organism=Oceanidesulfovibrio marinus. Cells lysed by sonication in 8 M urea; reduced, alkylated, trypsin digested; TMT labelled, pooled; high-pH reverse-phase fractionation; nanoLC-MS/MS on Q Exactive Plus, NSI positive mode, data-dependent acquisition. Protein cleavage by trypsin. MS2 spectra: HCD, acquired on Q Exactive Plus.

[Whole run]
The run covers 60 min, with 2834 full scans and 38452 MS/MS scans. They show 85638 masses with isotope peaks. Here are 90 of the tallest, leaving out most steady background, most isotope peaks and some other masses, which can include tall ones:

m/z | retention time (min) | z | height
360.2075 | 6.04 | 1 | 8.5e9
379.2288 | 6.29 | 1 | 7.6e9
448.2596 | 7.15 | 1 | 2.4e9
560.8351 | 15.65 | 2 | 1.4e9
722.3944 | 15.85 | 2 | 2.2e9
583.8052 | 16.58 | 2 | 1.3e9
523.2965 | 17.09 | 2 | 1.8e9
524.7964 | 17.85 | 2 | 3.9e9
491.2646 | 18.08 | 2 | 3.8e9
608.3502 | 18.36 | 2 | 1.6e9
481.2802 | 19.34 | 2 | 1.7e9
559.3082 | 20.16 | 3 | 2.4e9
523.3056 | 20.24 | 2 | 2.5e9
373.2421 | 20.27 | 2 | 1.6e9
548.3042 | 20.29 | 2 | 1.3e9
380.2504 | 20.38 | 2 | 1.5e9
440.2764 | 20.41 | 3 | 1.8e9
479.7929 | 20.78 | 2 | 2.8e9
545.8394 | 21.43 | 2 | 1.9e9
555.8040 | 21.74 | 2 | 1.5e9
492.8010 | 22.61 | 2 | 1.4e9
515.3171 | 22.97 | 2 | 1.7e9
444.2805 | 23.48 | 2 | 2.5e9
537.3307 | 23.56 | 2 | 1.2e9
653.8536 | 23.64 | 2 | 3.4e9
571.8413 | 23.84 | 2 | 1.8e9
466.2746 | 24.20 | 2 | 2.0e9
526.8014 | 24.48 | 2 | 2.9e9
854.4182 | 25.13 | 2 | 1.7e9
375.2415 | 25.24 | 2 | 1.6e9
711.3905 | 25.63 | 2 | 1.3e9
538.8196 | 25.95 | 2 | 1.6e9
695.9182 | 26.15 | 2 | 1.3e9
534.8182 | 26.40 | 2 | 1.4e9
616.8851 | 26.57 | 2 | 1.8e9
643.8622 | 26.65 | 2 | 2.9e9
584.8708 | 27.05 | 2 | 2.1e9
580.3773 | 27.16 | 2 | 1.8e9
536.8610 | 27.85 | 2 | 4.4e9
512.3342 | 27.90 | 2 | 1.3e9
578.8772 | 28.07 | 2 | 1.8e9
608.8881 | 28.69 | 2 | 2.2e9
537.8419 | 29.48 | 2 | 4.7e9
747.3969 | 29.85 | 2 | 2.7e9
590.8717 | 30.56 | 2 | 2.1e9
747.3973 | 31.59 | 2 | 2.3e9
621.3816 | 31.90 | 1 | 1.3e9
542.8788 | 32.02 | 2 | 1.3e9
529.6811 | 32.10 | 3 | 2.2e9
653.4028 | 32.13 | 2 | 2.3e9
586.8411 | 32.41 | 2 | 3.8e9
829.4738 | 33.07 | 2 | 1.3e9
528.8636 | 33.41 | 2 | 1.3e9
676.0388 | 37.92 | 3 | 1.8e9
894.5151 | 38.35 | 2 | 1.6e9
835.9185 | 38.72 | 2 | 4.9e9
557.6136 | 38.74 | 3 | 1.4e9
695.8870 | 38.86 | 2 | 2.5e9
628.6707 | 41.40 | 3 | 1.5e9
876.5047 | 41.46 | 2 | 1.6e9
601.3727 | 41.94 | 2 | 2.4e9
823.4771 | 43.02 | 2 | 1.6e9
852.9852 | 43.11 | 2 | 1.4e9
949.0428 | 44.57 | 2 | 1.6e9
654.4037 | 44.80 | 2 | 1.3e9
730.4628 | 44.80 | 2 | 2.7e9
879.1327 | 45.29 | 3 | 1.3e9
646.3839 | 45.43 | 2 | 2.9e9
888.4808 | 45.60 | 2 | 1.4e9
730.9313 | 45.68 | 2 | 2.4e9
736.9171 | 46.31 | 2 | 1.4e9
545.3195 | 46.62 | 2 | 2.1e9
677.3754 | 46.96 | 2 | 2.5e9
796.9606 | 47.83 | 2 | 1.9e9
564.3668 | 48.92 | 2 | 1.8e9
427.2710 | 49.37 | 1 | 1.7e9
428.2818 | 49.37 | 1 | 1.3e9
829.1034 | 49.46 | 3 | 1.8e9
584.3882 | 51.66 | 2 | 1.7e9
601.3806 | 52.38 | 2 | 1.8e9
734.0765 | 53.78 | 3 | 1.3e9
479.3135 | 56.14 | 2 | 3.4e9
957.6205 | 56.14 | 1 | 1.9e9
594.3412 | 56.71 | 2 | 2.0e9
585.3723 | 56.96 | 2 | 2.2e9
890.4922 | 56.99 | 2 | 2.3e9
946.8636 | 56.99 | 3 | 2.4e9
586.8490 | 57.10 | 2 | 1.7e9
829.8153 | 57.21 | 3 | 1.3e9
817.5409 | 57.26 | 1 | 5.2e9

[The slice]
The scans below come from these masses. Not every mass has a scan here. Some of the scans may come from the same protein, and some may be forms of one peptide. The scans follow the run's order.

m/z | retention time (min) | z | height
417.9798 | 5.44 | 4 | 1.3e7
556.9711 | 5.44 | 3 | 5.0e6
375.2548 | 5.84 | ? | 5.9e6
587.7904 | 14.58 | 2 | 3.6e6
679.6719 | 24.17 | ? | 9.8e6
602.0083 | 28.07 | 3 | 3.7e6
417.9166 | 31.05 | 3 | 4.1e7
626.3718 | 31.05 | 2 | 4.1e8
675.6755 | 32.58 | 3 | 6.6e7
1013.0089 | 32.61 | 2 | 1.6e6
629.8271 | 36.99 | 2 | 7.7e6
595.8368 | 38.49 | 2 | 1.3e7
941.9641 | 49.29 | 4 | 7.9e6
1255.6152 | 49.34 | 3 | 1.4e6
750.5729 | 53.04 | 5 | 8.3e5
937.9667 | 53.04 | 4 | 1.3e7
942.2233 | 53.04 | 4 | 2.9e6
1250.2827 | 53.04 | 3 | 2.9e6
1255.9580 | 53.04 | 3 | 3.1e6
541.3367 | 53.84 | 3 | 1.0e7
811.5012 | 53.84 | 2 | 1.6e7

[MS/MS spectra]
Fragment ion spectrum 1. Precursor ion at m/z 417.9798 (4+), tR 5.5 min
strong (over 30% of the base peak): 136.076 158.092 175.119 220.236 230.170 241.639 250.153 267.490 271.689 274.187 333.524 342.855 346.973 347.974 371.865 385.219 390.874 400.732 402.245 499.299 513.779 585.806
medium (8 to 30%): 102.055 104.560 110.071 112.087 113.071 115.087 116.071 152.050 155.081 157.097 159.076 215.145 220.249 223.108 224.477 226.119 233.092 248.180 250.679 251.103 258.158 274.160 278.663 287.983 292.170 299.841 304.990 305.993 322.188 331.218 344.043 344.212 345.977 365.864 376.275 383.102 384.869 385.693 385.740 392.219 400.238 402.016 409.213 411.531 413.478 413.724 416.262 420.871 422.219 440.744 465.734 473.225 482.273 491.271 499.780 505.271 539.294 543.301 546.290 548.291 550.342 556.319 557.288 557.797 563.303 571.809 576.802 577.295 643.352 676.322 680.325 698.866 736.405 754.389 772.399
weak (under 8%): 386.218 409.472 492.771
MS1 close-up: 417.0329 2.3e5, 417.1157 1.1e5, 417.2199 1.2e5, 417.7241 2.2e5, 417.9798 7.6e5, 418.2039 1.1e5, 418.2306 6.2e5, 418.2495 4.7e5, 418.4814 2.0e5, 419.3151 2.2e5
Explained peaks: y1 +R (175.119); y2 +V (274.187); y3 +Q (402.245); y4 +P (499.299); y4²⁺ (250.153); y5 +G (556.319); y5²⁺ (278.663); y6 +S (643.352); y7 +E (772.399); b2²⁺ +(tmt)-RR (271.689); b3³⁺ +E (224.477); b4²⁺ +E (400.732); b4³⁺ (267.490); b5³⁺ +P (299.841); b6²⁺ +E (513.779); b6³⁺ (342.855); b7³⁺ +S (371.865); b8²⁺ +G (585.806); b8³⁺ (390.874); y1-NH3 (158.092); y3-NH3 (385.219); y4-NH3 (482.273); y4-NH3²⁺ (241.639); y5-NH3 (539.294); y7-H2O (754.389); b4-NH3²⁺ (392.219); b5-NH3²⁺ (440.744); b6-NH3²⁺ (505.271); b7-H2O²⁺ (548.291); b8-H2O²⁺ (576.802); b8-NH3²⁺ (577.295); p-H2O⁴⁺ (413.478); p-NH3⁴⁺ (413.724); internal-GP (155.081); internal-PQ (226.119); E immonium (102.055); R-NH3 immonium (112.087); tag ion (230.170)
First choice: (tmt)-RREEPESGPQVR 99%

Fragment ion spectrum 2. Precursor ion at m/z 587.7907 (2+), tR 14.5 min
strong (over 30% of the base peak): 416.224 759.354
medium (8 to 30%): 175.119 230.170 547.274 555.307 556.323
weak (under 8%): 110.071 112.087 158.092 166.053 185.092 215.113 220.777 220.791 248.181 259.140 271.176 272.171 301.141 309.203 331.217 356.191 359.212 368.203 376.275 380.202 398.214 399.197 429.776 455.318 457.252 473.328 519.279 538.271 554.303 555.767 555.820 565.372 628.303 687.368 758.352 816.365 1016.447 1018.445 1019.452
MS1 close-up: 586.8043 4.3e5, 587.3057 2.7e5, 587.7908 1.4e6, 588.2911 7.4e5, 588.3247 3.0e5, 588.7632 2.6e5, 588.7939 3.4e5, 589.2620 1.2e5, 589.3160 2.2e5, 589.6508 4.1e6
Explained peaks: y1 +R (175.119); y4 +PSG (416.224); y6 +PD (628.303); y8 +GM (816.365); b1 +(tmt)-E (359.212); b3 +GM (547.274); b5 +PD (759.354); y1-NH3 (158.092); y2-NH3 (215.113); y4-H2O (398.214); y4-NH3 (399.197); a1 (331.217); a3 (519.279); internal-PS (185.092); R-NH3 immonium (112.087); tag ion (230.170)
First choice: (tmt)-EGMPDPSGR 85%; else none of these 15%

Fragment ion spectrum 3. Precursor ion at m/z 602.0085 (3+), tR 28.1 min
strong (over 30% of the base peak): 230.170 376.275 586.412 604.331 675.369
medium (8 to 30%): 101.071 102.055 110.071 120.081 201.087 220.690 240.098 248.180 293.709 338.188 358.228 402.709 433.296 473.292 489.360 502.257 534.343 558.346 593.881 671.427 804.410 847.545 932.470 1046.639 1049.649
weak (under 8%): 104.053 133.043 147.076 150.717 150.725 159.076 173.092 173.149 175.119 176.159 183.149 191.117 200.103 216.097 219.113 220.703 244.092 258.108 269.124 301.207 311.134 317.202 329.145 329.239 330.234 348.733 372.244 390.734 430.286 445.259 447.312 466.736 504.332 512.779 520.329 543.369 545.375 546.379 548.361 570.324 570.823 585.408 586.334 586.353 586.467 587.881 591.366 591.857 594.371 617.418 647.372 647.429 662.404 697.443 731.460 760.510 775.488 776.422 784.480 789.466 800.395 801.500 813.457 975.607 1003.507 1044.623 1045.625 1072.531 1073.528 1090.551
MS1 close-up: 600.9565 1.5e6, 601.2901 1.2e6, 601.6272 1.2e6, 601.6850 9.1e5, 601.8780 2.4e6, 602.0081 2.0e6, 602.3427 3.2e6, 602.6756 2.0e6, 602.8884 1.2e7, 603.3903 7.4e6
Explained peaks: y1 +K(tmt) (376.275); y2 +L (489.360); y3 +P (586.412); y3²⁺ (293.709); y5 +SQ (801.500); b1 +(tmt)-A (301.207); b2 +A (372.244); b3 +T (473.292); b4 +M (604.331); b5 +A (675.369); b6 +E (804.410); b7 +Q (932.470); b8 +A (1003.507); y4-NH3 (697.443); y5-NH3 (784.480); b9-H2O (1072.531); a5 (647.372); internal-AEQ-H2O (311.134); internal-AEQ (329.145); Q immonium (101.071); E immonium (102.055); M immonium (104.053); tag ion (230.170); b9-H2O iso1 (1073.528)
First choice: (tmt)-AATMAEQASQPLK(tmt) 99%

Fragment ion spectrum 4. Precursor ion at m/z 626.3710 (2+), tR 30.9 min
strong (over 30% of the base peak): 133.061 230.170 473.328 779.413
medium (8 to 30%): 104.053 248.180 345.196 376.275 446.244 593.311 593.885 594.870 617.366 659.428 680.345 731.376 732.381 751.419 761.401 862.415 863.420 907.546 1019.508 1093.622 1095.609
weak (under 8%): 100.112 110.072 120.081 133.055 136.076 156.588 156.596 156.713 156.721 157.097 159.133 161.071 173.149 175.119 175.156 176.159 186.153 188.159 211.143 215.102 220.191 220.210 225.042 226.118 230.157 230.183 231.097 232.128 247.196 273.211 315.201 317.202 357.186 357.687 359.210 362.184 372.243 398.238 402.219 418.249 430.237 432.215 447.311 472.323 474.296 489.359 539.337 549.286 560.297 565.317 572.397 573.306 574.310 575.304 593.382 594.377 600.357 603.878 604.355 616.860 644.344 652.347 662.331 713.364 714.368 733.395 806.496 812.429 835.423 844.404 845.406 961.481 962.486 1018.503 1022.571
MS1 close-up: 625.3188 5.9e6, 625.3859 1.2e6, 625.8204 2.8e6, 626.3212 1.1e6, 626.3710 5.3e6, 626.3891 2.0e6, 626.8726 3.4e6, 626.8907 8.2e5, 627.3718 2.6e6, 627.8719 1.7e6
Explained peaks: y1 +K(tmt) (376.275); y2 +P (473.328); y3 +V (572.397); y4 +S (659.428); y5 +F (806.496); y6 +T (907.546); b1 +(tmt)-D (345.196); b2 +T (446.244); b3 +F (593.311); b4 +S (680.345); b5 +V (779.413); b3-H2O (575.304); b4-H2O (662.331); b5-H2O (761.401); a1 (317.202); a2 (418.249); a3 (565.317); a4 (652.347); a5 (751.419); p-H2O²⁺ (617.366); F immonium (120.081); tag ion (230.170)
First choice: (tmt)-DTFSVPK(tmt) 99%

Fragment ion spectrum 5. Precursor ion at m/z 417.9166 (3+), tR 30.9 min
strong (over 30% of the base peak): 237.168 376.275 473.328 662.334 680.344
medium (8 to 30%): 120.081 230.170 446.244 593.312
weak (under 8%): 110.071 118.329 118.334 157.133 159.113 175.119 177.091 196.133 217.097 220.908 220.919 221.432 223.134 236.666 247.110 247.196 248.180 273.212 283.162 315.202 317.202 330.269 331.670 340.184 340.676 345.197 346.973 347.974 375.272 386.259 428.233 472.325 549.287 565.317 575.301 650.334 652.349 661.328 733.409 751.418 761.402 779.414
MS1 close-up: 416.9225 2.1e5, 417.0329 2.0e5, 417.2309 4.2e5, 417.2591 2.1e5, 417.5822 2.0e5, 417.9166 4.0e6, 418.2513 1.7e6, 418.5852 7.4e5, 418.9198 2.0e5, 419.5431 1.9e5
Same neutral mass as scan 4, in a different charge state and at about the same time. Recurring here: scan 4's b1, b2, b3, b4, b5, y1 and y2.
Explained peaks: y1 +K(tmt) (376.275); y2 +P (473.328); y2²⁺ (237.168); b1 +(tmt)-D (345.197); b2 +T (446.244); b3 +F (593.312); b4 +S (680.344); b5 +V (779.414); b2-H2O (428.233); b3-H2O (575.301); b4-H2O (662.334); b5-H2O (761.402); a1 (317.202); a3 (565.317); a4 (652.349); a5 (751.418); F immonium (120.081); tag ion (230.170)
First choice: (tmt)-DTFSVPK(tmt) 98%

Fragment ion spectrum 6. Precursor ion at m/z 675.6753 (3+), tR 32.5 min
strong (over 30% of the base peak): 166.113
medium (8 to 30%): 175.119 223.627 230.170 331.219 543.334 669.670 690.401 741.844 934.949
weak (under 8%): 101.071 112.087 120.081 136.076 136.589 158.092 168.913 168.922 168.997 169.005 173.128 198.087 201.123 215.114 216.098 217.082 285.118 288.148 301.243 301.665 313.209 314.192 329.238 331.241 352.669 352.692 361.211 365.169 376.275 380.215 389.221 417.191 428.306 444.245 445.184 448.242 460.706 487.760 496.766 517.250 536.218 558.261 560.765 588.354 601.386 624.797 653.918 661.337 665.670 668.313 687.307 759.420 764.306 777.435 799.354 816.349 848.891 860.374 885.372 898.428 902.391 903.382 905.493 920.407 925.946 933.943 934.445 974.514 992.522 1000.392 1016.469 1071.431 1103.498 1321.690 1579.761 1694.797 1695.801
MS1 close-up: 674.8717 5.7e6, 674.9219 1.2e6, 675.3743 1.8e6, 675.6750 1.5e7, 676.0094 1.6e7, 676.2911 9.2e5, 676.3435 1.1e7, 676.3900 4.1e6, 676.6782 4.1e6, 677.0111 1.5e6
Explained peaks: y1 +R (175.119); y2 +R (331.219); y2²⁺ (166.113); y3²⁺ +D (223.627); y4²⁺ +E (288.148); y5²⁺ +E (352.669); y6²⁺ +E (417.191); y7 +S (920.407); y7²⁺ (460.706); y8²⁺ +L (517.250); y9²⁺ +S (560.765); y10²⁺ +Q (624.797); y11²⁺ +S (668.313); y12²⁺ +F (741.844); y13²⁺ +D (799.354); y14²⁺ +V (848.891); b1 +(tmt)-V (329.238); b2 +V (428.306); b3 +D (543.334); b4 +F (690.401); b5 +S (777.435); b6 +Q (905.493); b7 +S (992.522); b10 +LSE (1321.690); b12 +EE (1579.761); b13 +D (1694.797); b14²⁺ +R (925.946); y1-NH3 (158.092); y2-H2O (313.209); y2-NH3 (314.192); y3-NH3²⁺ (215.114); y4-NH3 (558.261); y5-NH3 (687.307); y6-NH3 (816.349); y7-H2O (902.391); y7-NH3 (903.382); y8-NH3 (1016.469); y9-NH3 (1103.498); b5-H2O (759.420); b7-H2O (974.514); a1 (301.243); p-H2O³⁺ (669.670); internal-SL-CO (173.128); internal-SQ-H2O (198.087); internal-SL (201.123); internal-SQ (216.098); internal-SE (217.082); Q immonium (101.071); R-NH3 immonium (112.087); F immonium (120.081); tag ion (230.170); b13 iso1 (1695.801)
First choice: (tmt)-VVDFSQSLSEEEDRR 99%

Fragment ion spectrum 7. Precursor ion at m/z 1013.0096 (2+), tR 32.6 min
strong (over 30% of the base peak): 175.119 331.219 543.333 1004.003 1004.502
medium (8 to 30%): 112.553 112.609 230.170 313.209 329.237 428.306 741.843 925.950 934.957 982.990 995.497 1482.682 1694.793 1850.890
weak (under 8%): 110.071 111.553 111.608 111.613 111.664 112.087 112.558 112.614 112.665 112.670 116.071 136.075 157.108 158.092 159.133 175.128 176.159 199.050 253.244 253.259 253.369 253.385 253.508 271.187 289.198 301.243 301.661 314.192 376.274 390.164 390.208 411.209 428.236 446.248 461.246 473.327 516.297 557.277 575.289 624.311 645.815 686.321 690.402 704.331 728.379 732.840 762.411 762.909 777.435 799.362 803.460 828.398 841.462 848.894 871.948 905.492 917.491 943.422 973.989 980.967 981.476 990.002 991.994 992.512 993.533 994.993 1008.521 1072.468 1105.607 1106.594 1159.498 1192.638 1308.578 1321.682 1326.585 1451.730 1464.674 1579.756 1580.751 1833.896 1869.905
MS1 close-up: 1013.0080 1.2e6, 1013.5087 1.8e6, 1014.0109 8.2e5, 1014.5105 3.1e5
The same neutral mass as scan 6, at another charge and at about the same time. The peaks in common include that scan's b12, b13, b14²⁺, y1, y2, y12²⁺, y13²⁺ and y14²⁺.
Explained peaks: y1 +R (175.119); y2 +R (331.219); y3 +D (446.248); y4 +E (575.289); y5 +E (704.331); y12 (1482.682); y12²⁺ (741.843); y13²⁺ +D (799.362); y14²⁺ +V (848.894); b1 +(tmt)-V (329.237); b2 +V (428.306); b3 +D (543.333); b4 +F (690.402); b5 +S (777.435); b6 +Q (905.492); b8 +SL (1105.607); b9 +S (1192.638); b10 +E (1321.682); b12 +EE (1579.756); b13 +D (1694.793); b14 +R (1850.890); b14²⁺ (925.950); y1-H2O (157.108); y1-NH3 (158.092); y2-H2O (313.209); y2-NH3 (314.192); y3-H2O (428.236); y4-H2O (557.277); y5-H2O (686.321); y12-H2O (1464.674); y12-H2O²⁺ (732.840); a1 (301.243); p-H2O²⁺ (1004.003); p-NH3²⁺ (1004.502); R-NH3 immonium (112.087); tag ion (230.170); b12 iso1 (1580.751)
First choice: (tmt)-VVDFSQSLSEEEDRR 99%

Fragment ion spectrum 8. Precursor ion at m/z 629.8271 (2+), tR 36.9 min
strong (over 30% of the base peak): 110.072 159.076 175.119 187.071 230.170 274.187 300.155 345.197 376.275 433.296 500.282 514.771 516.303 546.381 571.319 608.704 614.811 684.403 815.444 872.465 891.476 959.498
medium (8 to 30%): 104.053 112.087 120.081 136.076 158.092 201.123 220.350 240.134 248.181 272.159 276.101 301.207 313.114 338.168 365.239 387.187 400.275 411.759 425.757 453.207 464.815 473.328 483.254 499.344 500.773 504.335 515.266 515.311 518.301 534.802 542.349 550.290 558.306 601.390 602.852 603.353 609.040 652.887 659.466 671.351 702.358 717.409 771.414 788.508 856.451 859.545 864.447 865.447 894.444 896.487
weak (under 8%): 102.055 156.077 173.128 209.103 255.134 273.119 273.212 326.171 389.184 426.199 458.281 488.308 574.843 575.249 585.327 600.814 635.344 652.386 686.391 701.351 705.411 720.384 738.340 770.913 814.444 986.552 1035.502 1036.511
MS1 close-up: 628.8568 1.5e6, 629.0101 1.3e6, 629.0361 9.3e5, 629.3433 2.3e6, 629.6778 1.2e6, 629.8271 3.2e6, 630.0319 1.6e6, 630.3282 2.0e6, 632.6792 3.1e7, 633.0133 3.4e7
Explained peaks: y1 +R (175.119); y2 +V (274.187); y4 +PE (500.282); y5 +A (571.319); y6 +L (684.403); y7 +M (815.444); y8 +G (872.465); y9 +S (959.498); b2 +DA (187.071); b3 +L (300.155); b4 +S (387.187); b6 +GM (575.249); y1-NH3 (158.092); y4-NH3 (483.254); b5-H2O (426.199); a2 (159.076); a3 (272.159); internal-SGM (276.101); internal-PEV (326.171); internal-LSGM (389.184); E immonium (102.055); M immonium (104.053); R-NH3 immonium (112.087)
First choice: DALSGMLAPEVR 99%

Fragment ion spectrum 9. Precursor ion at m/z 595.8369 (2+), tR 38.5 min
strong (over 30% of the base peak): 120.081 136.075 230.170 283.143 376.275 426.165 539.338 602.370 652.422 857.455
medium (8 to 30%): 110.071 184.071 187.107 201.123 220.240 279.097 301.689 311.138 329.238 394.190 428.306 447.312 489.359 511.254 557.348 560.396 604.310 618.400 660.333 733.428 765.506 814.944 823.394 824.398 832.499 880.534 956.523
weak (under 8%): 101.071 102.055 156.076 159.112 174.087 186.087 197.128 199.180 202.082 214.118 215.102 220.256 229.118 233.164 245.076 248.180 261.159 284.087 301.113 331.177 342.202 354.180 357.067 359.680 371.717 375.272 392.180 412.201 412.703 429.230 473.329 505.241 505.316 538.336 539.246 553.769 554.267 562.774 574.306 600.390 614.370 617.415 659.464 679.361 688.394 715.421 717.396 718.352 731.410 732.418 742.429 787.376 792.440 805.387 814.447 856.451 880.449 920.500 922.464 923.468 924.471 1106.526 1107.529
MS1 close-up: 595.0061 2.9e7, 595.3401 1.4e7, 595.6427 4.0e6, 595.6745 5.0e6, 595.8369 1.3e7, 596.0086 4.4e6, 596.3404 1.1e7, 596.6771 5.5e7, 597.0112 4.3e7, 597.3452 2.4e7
Explained peaks: y1 +K(tmt) (376.275); y2 +Y (539.338); y3 +I (652.422); y4 +I (765.506); y5 +D (880.534); b2 +FY (311.138); b3 +D (426.165); b4 +I (539.246); a2 (283.143); a4 (511.254); internal-DI-CO (201.123); internal-DI (229.118); internal-YD (279.097); internal-DII (342.202); internal-YDI (392.180); F immonium (120.081); Y immonium (136.075); tag ion (230.170)
First choice: FYDIIYK(tmt) 95%

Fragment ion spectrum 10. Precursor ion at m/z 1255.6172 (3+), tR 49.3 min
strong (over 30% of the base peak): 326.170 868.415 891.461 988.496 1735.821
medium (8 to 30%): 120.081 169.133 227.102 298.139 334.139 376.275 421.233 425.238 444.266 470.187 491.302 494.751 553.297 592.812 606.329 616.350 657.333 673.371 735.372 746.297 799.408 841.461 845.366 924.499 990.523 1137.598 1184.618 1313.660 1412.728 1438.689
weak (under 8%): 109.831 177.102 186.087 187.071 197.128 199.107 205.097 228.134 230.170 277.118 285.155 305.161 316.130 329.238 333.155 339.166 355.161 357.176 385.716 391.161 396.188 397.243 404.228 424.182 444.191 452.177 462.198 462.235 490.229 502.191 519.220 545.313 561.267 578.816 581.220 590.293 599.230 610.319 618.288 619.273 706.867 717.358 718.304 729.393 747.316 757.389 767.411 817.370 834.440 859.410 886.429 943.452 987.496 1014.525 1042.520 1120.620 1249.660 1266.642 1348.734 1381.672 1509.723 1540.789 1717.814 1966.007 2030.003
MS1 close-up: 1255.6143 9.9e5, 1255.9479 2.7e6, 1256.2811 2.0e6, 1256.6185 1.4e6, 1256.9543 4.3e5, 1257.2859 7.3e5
Explained peaks: y1 +K(tmt) (376.275); y2 +D (491.302); y3 +D (606.329); y4 +E (735.372); y5 +V (834.440); y6 +G (891.461); y7 +V (990.523); y8 +F (1137.598); y9 +E (1266.642); y10 +D (1381.672); y11 +G (1438.689); y12 +A (1509.723); y14 +PE (1735.821); y14²⁺ (868.415); b1 +(tmt)-V (329.238); b2 +D (444.266); b3 +T (545.313); b4 +A (616.350); b5 +G (673.371); b7 +PA (841.461); b8 +M(ox) (988.496); b10 +PV (1184.618); b11 +E (1313.660); b12 +V (1412.728); b13 +Q (1540.789); b18 (2030.003); y4-H2O (717.358); y14-H2O (1717.814); y14-H2O²⁺ (859.410); b8-CH4SO (924.499); b10-CH4SO (1120.620); b11-CH4SO (1249.660); b12-CH4SO (1348.734); b18-CH4SO (1966.007); internal-PV-CO (169.133); internal-GF-CO (177.102); internal-QG (186.087); internal-EG (187.071); internal-PV (197.128); internal-PE-CO (199.107); internal-GF (205.097); internal-PE (227.102); internal-VQ (228.134); internal-FE (277.118); internal-VQG (285.155); internal-PEA (298.139); internal-PAM(ox) (316.130); internal-PVE (326.170); internal-QGF (333.155); internal-GFE (334.139); internal-EVQ-H2O (339.166); internal-PEAG (355.161); internal-EVQ (357.176); internal-GFEG (391.161); internal-PVEV (425.238); internal-QGFE (462.198); internal-PEAGD (470.187); internal-PVEVQ (553.297); internal-PEAGDE (599.230); internal-PVEVQG (610.319); F immonium (120.081); tag ion (230.170)
First choice: (tmt)-VDTAGPAM(ox)PVEVQGFEGVPEAGDEFVGVEDDK(tmt) 99%

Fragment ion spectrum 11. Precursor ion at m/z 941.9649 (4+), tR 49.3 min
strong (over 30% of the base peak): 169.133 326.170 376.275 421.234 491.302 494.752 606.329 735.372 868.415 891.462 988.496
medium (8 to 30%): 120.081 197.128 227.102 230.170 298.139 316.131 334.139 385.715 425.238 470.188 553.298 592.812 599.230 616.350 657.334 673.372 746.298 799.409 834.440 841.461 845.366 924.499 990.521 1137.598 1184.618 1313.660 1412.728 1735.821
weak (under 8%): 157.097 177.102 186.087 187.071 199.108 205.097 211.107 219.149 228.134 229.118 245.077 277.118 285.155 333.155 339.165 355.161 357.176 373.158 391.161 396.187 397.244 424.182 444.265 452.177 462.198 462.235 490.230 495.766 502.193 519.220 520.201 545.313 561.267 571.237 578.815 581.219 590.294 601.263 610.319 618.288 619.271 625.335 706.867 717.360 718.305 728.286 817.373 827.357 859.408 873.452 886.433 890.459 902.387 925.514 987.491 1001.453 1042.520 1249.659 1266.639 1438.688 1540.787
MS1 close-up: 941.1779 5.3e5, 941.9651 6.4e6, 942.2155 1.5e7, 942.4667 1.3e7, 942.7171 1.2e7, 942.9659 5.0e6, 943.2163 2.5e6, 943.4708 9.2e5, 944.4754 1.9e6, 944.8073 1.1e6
Same neutral mass as scan 10, in a different charge state and at about the same time. Recurring here: scan 10's y5, y6, y7, y8, y9, y11, y14 and y14²⁺.
Explained peaks: y1 +K(tmt) (376.275); y2 +D (491.302); y3 +D (606.329); y4 +E (735.372); y5 +V (834.440); y6 +G (891.462); y7 +V (990.521); y7²⁺ (495.766); y8 +F (1137.598); y9 +E (1266.639); y11 +GD (1438.688); y14 +PEA (1735.821); y14²⁺ (868.415); b2 +(tmt)-VD (444.265); b3 +T (545.313); b4 +A (616.350); b5 +G (673.372); b7 +PA (841.461); b8 +M(ox) (988.496); b10 +PV (1184.618); b11 +E (1313.660); b12 +V (1412.728); b13 +Q (1540.787); y4-H2O (717.360); y6-H2O (873.452); y14-H2O²⁺ (859.408); b8-CH4SO (924.499); b11-CH4SO (1249.659); internal-GV (157.097); internal-PV-CO (169.133); internal-GF-CO (177.102); internal-QG (186.087); internal-EG (187.071); internal-PV (197.128); internal-PE-CO (199.108); internal-GF (205.097); internal-VE-H2O (211.107); internal-PE (227.102); internal-VQ (228.134); internal-VE (229.118); internal-DE (245.077); internal-FE (277.118); internal-VQG (285.155); internal-PEA (298.139); internal-PAM(ox) (316.131); internal-PVE (326.170); internal-QGF (333.155); internal-GFE (334.139); internal-EVQ-H2O (339.165); internal-PEAG (355.161); internal-EVQ (357.176); internal-GFEG (391.161); internal-PVEV (425.238); internal-QGFE (462.198); internal-PEAGD (470.188); internal-PVEVQ (553.298); internal-PEAGDE (599.230); internal-PVEVQG (610.319); F immonium (120.081); tag ion (230.170)
First choice: (tmt)-VDTAGPAM(ox)PVEVQGFEGVPEAGDEFVGVEDDK(tmt) 99%

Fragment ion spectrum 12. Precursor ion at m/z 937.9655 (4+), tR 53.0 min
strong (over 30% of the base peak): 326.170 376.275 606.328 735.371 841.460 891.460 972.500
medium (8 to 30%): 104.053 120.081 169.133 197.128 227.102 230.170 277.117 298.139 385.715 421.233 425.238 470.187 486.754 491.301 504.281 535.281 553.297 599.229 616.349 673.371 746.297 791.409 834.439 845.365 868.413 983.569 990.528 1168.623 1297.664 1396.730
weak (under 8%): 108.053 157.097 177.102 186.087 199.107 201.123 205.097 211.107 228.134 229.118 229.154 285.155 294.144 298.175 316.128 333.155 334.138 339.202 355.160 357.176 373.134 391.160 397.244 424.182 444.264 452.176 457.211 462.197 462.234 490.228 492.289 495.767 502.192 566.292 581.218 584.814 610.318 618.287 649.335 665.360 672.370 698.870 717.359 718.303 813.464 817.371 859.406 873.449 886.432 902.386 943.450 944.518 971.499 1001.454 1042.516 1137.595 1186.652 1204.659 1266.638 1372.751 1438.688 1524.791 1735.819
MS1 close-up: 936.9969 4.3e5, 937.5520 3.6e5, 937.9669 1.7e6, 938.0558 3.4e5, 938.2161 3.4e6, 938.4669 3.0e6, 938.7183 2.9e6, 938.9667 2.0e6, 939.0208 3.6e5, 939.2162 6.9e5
Relative to scan 10, the neutral mass is about 16.00 Da lighter. The peaks in common include that scan's y5, y6, y7, y8, y9, y11, y14 and y14²⁺. Moved by the same mass: that scan's b8 to 972.500, b10 to 1168.623, b11 to 1297.664, b12 to 1396.730, b13 to 1524.791.
Explained peaks: y1 +K(tmt) (376.275); y2 +D (491.301); y3 +D (606.328); y4 +E (735.371); y5 +V (834.439); y6 +G (891.460); y7 +V (990.528); y7²⁺ (495.767); y8 +F (1137.595); y9 +E (1266.638); y11 +GD (1438.688); y14 +PEA (1735.819); y14²⁺ (868.413); b2 +(tmt)-VD (444.264); b4 +TA (616.349); b5 +G (673.371); b7 +PA (841.460); b8 +M (972.500); b10 +PV (1168.623); b11 +E (1297.664); b12 +V (1396.730); b13 +Q (1524.791); y4-H2O (717.359); y6-H2O (873.449); y14-H2O²⁺ (859.406); a7 (813.464); internal-GV (157.097); internal-PV-CO (169.133); internal-GF-CO (177.102); internal-QG (186.087); internal-PV (197.128); internal-PE-CO (199.107); internal-VE-CO (201.123); internal-GF (205.097); internal-VE-H2O (211.107); internal-PE (227.102); internal-VQ (228.134); internal-VE (229.118); internal-FE (277.117); internal-VQG (285.155); internal-PEA (298.139); internal-GFE-H2O (316.128); internal-PVE (326.170); internal-QGF (333.155); internal-GFE (334.138); internal-PEAG (355.160); internal-EVQ (357.176); internal-EAGD (373.134); internal-GFEG (391.160); internal-PVEV (425.238); internal-MPVE (457.211); internal-QGFE (462.197); internal-PEAGD (470.187); internal-PVEVQ (553.297); internal-PEAGDE (599.229); internal-PVEVQG (610.318); M immonium (104.053); F immonium (120.081); tag ion (230.170)
First choice: (tmt)-VDTAGPAMPVEVQGFEGVPEAGDEFVGVEDDK(tmt) 99%

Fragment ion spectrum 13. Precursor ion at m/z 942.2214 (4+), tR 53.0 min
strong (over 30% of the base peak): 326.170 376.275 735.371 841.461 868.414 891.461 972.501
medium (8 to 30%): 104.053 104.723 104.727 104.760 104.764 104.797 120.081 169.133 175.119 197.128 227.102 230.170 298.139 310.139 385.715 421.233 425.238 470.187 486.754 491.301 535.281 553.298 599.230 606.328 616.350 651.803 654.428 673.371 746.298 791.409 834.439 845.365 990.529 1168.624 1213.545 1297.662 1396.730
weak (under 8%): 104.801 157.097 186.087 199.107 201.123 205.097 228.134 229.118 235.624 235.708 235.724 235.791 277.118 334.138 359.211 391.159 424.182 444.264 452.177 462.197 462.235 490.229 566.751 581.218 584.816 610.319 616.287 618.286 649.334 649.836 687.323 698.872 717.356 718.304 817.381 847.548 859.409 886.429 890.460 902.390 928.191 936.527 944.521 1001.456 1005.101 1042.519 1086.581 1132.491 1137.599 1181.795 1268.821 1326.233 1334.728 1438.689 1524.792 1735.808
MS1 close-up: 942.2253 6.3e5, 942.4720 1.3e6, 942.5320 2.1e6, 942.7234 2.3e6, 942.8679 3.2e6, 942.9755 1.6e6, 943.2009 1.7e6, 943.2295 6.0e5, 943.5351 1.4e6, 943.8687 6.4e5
Explained peaks: y1 +K(tmt) (376.275); y2 +D (491.301); y3 +D (606.328); y4 +E (735.371); y5 +V (834.439); y6 +G (891.461); y7 +V (990.529); y8 +F (1137.599); y11 +GDE (1438.689); b2 +(tmt)-VD (444.264); b4 +TA (616.350); b5 +G (673.371); b7 +PA (841.461); b8 +M (972.501); b10 +PV (1168.624); b11 +E (1297.662); b12 +V (1396.730); b13 +Q (1524.792); y4-H2O (717.356); internal-GV (157.097); internal-PV-CO (169.133); internal-QG (186.087); internal-PV (197.128); internal-VE-CO (201.123); internal-GF (205.097); internal-VQ (228.134); internal-VE (229.118); internal-FE (277.118); internal-PVE (326.170); internal-GFE (334.138); internal-GFEG (391.159); internal-PVEV (425.238); internal-QGFE (462.197); internal-PVEVQ (553.298); internal-PVEVQG (610.319); M immonium (104.053); F immonium (120.081); tag ion (230.170)
First choice: (tmt)-VDTAGPAMPVEVQGFEGVP(ox)EAGDEFVGVEDDK(tmt) selected as M+1 90%

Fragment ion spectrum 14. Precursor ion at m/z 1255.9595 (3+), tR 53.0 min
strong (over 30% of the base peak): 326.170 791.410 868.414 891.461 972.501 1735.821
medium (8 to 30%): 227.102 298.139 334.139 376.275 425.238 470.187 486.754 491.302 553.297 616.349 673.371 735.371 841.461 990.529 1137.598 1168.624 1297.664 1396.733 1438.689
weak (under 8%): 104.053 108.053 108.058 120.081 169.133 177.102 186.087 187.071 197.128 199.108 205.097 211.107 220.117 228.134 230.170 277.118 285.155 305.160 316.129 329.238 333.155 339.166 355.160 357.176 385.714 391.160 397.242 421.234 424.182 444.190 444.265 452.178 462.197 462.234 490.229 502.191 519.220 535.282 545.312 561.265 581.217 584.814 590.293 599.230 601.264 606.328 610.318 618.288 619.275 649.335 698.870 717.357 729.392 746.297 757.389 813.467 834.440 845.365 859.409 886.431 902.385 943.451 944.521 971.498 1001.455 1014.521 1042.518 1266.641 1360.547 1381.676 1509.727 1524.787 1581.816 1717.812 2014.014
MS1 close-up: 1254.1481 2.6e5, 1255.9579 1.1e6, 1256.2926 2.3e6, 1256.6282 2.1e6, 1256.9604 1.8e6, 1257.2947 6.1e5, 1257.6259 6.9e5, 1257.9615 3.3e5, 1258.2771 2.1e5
Explained peaks: y1 +K(tmt) (376.275); y2 +D (491.302); y3 +D (606.328); y4 +E (735.371); y5 +V (834.440); y6 +G (891.461); y7 +V (990.529); y8 +F (1137.598); y9 +E (1266.641); y10 +D (1381.676); y11 +G (1438.689); y12 +A (1509.727); b1 +(tmt)-V (329.238); b2 +D (444.265); b3 +T (545.312); b4 +A (616.349); b5 +G (673.371); b7 +PA (841.461); b8 +M (972.501); b10 +PV (1168.624); b11 +E (1297.664); b12 +V (1396.733); b13 +Q (1524.787); b14 +G (1581.816); b18 (2014.014); y4-H2O (717.357); a7 (813.467); internal-PV-CO (169.133); internal-GF-CO (177.102); internal-QG (186.087); internal-EG (187.071); internal-PV (197.128); internal-GF (205.097); internal-VQ (228.134); internal-FE (277.118); internal-VQG (285.155); internal-GFE-H2O (316.129); internal-PVE (326.170); internal-QGF (333.155); internal-GFE (334.139); internal-EVQ-H2O (339.166); internal-EVQ (357.176); internal-GFEG (391.160); internal-PVEV (425.238); internal-QGFE (462.197); internal-PVEVQ (553.297); internal-PVEVQG (610.318); M immonium (104.053); F immonium (120.081); tag ion (230.170)
First choice: (tmt)-VDTAGPAMPVEVQGFEGVP(ox)EAGDEFVGVEDDK(tmt) selected as M+1 90%

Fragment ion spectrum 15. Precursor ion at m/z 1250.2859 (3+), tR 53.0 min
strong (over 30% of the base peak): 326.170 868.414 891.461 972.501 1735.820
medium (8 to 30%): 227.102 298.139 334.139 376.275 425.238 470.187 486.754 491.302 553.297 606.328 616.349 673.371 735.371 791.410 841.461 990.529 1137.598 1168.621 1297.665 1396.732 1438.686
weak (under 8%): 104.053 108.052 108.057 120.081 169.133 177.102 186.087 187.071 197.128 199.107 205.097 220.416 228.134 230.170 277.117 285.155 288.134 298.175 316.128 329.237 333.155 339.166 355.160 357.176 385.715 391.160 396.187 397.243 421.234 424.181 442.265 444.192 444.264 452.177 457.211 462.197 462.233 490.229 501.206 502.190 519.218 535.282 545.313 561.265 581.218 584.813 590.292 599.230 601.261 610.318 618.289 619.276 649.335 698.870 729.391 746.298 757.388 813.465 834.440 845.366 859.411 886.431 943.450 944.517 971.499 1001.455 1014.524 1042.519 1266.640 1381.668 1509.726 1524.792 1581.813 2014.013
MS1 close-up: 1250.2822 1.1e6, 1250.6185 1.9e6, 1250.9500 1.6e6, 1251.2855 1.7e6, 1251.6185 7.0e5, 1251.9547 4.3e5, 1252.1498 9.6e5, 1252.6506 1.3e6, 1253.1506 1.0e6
The same neutral mass as scan 12, in a different charge state and at about the same time. Recurring here: that scan's y5, y6, y7, y8, y9, y11, y14 and y14²⁺.
Explained peaks: y1 +K(tmt) (376.275); y2 +D (491.302); y3 +D (606.328); y4 +E (735.371); y5 +V (834.440); y6 +G (891.461); y7 +V (990.529); y8 +F (1137.598); y9 +E (1266.640); y10 +D (1381.668); y11 +G (1438.686); y12 +A (1509.726); y14 +PE (1735.820); y14²⁺ (868.414); b1 +(tmt)-V (329.237); b2 +D (444.264); b3 +T (545.313); b4 +A (616.349); b5 +G (673.371); b7 +PA (841.461); b8 +M (972.501); b10 +PV (1168.621); b11 +E (1297.665); b12 +V (1396.732); b13 +Q (1524.792); b14 +G (1581.813); b18 (2014.013); y14-H2O²⁺ (859.411); a7 (813.465); internal-PV-CO (169.133); internal-GF-CO (177.102); internal-QG (186.087); internal-EG (187.071); internal-PV (197.128); internal-PE-CO (199.107); internal-GF (205.097); internal-PE (227.102); internal-VQ (228.134); internal-FE (277.117); internal-VQG (285.155); internal-PEA (298.139); internal-GFE-H2O (316.128); internal-PVE (326.170); internal-QGF (333.155); internal-GFE (334.139); internal-EVQ-H2O (339.166); internal-PEAG (355.160); internal-EVQ (357.176); internal-GFEG (391.160); internal-PVEV (425.238); internal-MPVE (457.211); internal-QGFE (462.197); internal-PEAGD (470.187); internal-PVEVQ (553.297); internal-PEAGDE (599.230); internal-PVEVQG (610.318); M immonium (104.053); F immonium (120.081); tag ion (230.170)
First choice: (tmt)-VDTAGPAMPVEVQGFEGVPEAGDEFVGVEDDK(tmt) 99%

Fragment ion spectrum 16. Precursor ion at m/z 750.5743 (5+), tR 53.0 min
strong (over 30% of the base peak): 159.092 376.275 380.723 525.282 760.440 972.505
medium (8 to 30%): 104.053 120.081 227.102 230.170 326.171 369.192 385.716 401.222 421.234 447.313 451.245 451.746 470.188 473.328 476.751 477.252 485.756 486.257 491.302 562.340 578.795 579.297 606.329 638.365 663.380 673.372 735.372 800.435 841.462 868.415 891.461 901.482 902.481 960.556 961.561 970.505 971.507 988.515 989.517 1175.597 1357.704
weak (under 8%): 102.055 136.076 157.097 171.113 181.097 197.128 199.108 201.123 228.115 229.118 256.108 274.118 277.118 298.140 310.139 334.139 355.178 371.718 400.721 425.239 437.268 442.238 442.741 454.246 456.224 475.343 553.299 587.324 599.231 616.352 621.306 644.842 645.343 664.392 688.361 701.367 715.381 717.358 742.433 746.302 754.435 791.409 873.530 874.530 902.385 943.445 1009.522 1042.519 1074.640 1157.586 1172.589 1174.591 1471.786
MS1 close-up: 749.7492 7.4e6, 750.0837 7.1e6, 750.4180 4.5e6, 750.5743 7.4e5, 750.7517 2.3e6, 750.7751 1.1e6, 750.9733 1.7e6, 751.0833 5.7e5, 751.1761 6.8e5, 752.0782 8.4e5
Same neutral mass as scan 15, at another charge and at about the same time. The peaks in common include scan 15's b7, b8, y1, y2, y3, y4, y6 and y14²⁺.
Explained peaks: y1 +K(tmt) (376.275); y2 +D (491.302); y3 +D (606.329); y4 +E (735.372); y6 +GV (891.461); y14²⁺ (868.415); b4 (616.352); b5 +G (673.372); b7 +PA (841.462); b8 +M (972.505); y4-H2O (717.358); internal-PEA (298.140); internal-PVE (326.171); internal-GFE (334.139); internal-PVEV (425.239); internal-PEAGD (470.188); internal-PVEVQ (553.299); internal-PEAGDE (599.231); E immonium (102.055); M immonium (104.053); F immonium (120.081); tag ion (230.170)
First choice: (tmt)-VDTAGPAMPVEVQGFEGVPEAGDEFVGVEDDK(tmt) 90%

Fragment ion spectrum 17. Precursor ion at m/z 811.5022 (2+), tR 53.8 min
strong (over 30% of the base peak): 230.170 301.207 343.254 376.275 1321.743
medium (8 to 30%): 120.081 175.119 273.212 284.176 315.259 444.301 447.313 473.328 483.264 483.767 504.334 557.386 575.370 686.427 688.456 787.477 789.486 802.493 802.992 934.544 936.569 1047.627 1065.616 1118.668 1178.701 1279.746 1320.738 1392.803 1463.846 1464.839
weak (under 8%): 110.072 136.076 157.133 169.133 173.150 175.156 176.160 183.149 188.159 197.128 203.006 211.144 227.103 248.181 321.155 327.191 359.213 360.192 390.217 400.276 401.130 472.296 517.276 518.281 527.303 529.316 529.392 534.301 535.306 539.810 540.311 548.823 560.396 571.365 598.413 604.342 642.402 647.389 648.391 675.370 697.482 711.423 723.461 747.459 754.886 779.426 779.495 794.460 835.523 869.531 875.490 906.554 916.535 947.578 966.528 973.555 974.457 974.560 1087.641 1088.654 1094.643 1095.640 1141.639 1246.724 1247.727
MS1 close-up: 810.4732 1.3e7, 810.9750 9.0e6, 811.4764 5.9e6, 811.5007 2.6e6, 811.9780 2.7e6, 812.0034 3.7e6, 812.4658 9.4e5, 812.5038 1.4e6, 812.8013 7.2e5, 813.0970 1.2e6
Explained peaks: y1 +K(tmt) (376.275); y2 +Q (504.334); y3 +A (575.370); y4 +L (688.456); y5 +F (835.523); y6 +T (936.569); y7 +E (1065.616); y8 +L (1178.701); y9 +T (1279.746); b1 +(tmt)-I (343.254); b2 +T (444.301); b3 +L (557.386); b4 +E (686.427); b5 +T (787.477); b6 +F (934.544); b7 +L (1047.627); b8 +A (1118.668); b9 +Q (1246.724); b6-H2O (916.535); a1 (315.259); a3 (529.392); a6 (906.554); p-H2O²⁺ (802.493); p-NH3²⁺ (802.992); F immonium (120.081); tag ion (230.170); b9 iso1 (1247.727)
First choice: (tmt)-ITLETFLAQK(tmt) 99%
Likely interfering peptide: (tmt)-APEFSLVIPVYR [z=2] - y1 (175.119); b3 (527.303); y4 (534.301); y5 (647.389); b7 (973.555)

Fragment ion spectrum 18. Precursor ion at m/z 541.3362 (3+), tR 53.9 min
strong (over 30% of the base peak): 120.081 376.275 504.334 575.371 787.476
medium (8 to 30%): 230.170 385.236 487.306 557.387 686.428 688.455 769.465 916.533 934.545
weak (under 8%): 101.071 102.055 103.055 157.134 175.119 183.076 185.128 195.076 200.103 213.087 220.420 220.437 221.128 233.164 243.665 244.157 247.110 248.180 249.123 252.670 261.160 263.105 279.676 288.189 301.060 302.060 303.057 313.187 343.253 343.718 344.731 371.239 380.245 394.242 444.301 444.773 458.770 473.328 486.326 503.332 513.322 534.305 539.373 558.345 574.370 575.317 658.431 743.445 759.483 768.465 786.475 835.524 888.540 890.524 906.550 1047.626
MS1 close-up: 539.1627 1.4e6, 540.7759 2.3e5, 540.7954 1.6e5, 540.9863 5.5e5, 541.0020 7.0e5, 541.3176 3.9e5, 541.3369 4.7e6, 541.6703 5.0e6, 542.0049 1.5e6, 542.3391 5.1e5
The same neutral mass as scan 17, at another charge and at about the same time. Recurring here: scan 17's b5, b6, b7, y1, y2, y3, y4 and y5.
Explained peaks: y1 +K(tmt) (376.275); y2 +Q (504.334); y2²⁺ (252.670); y3 +A (575.371); y3²⁺ (288.189); y4 +L (688.455); y4²⁺ (344.731); y5 +F (835.524); b1 +(tmt)-I (343.253); b2 +T (444.301); b3 +L (557.387); b4 +E (686.428); b5 +T (787.476); b6 +F (934.545); b7 +L (1047.626); y2-H2O (486.326); y2-NH3 (487.306); y2-NH3²⁺ (244.157); y3-NH3 (558.345); y3-NH3²⁺ (279.676); b3-H2O (539.373); b5-H2O (769.465); b6-H2O (916.533); a4 (658.431); a5 (759.483); a6 (906.550); internal-LA-CO (157.134); internal-LA (185.128); internal-AQ (200.103); internal-TF-CO (221.128); internal-FL-CO (233.164); internal-TF (249.123); internal-FL (261.160); internal-LAQ (313.187); Q immonium (101.071); E immonium (102.055); F immonium (120.081); tag ion (230.170)
First choice: (tmt)-ITLETFLAQK(tmt) 99%

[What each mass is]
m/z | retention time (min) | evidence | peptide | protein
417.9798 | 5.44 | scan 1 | (tmt)-RREEPESGPQVR | infB
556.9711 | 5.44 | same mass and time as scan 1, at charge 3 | (tmt)-RREEPESGPQVR | infB
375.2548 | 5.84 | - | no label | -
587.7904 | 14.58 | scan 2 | (tmt)-EGMPDPSGR | infB
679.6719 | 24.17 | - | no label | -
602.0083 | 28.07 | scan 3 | (tmt)-AATMAEQASQPLK(tmt) | infB
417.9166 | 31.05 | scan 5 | (tmt)-DTFSVPK(tmt) | infB
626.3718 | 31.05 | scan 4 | (tmt)-DTFSVPK(tmt) | infB
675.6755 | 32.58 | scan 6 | (tmt)-VVDFSQSLSEEEDRR | infB
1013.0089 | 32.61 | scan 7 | (tmt)-VVDFSQSLSEEEDRR | infB
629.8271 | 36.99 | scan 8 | DALSGMLAPEVR | infB
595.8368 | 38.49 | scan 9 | FYDIIYK(tmt) | infB
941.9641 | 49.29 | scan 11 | (tmt)-VDTAGPAM(ox)PVEVQGFEGVPEAGDEFVGVEDDK(tmt) | infB
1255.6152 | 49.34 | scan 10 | (tmt)-VDTAGPAM(ox)PVEVQGFEGVPEAGDEFVGVEDDK(tmt) | infB
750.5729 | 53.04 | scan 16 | (tmt)-VDTAGPAMPVEVQGFEGVPEAGDEFVGVEDDK(tmt) | infB
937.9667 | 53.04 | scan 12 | (tmt)-VDTAGPAMPVEVQGFEGVPEAGDEFVGVEDDK(tmt) | infB
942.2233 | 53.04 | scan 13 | (tmt)-VDTAGPAMPVEVQGFEGVP(ox)EAGDEFVGVEDDK(tmt) selected as M+1 | infB
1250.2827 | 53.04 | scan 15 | (tmt)-VDTAGPAMPVEVQGFEGVPEAGDEFVGVEDDK(tmt) | infB
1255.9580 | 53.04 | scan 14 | (tmt)-VDTAGPAMPVEVQGFEGVP(ox)EAGDEFVGVEDDK(tmt) selected as M+1 | infB
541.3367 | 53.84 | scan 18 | (tmt)-ITLETFLAQK(tmt) | infB
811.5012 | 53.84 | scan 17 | (tmt)-ITLETFLAQK(tmt) | infB

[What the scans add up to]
- Scans 1, 2, 3, 4, 5, 6, 7, 8, 9, 10, 11, 12, 13, 14, 15, 16, 17 and 18: 9 peptides of Translation initiation factor IF-2 (infB, A0A6P1ZGM7). These scans cover residues 254-265, 287-295, 325-339, 378-390, 703-734, 758-767, 853-859, 866-877 and 888-894 of its 976 residues.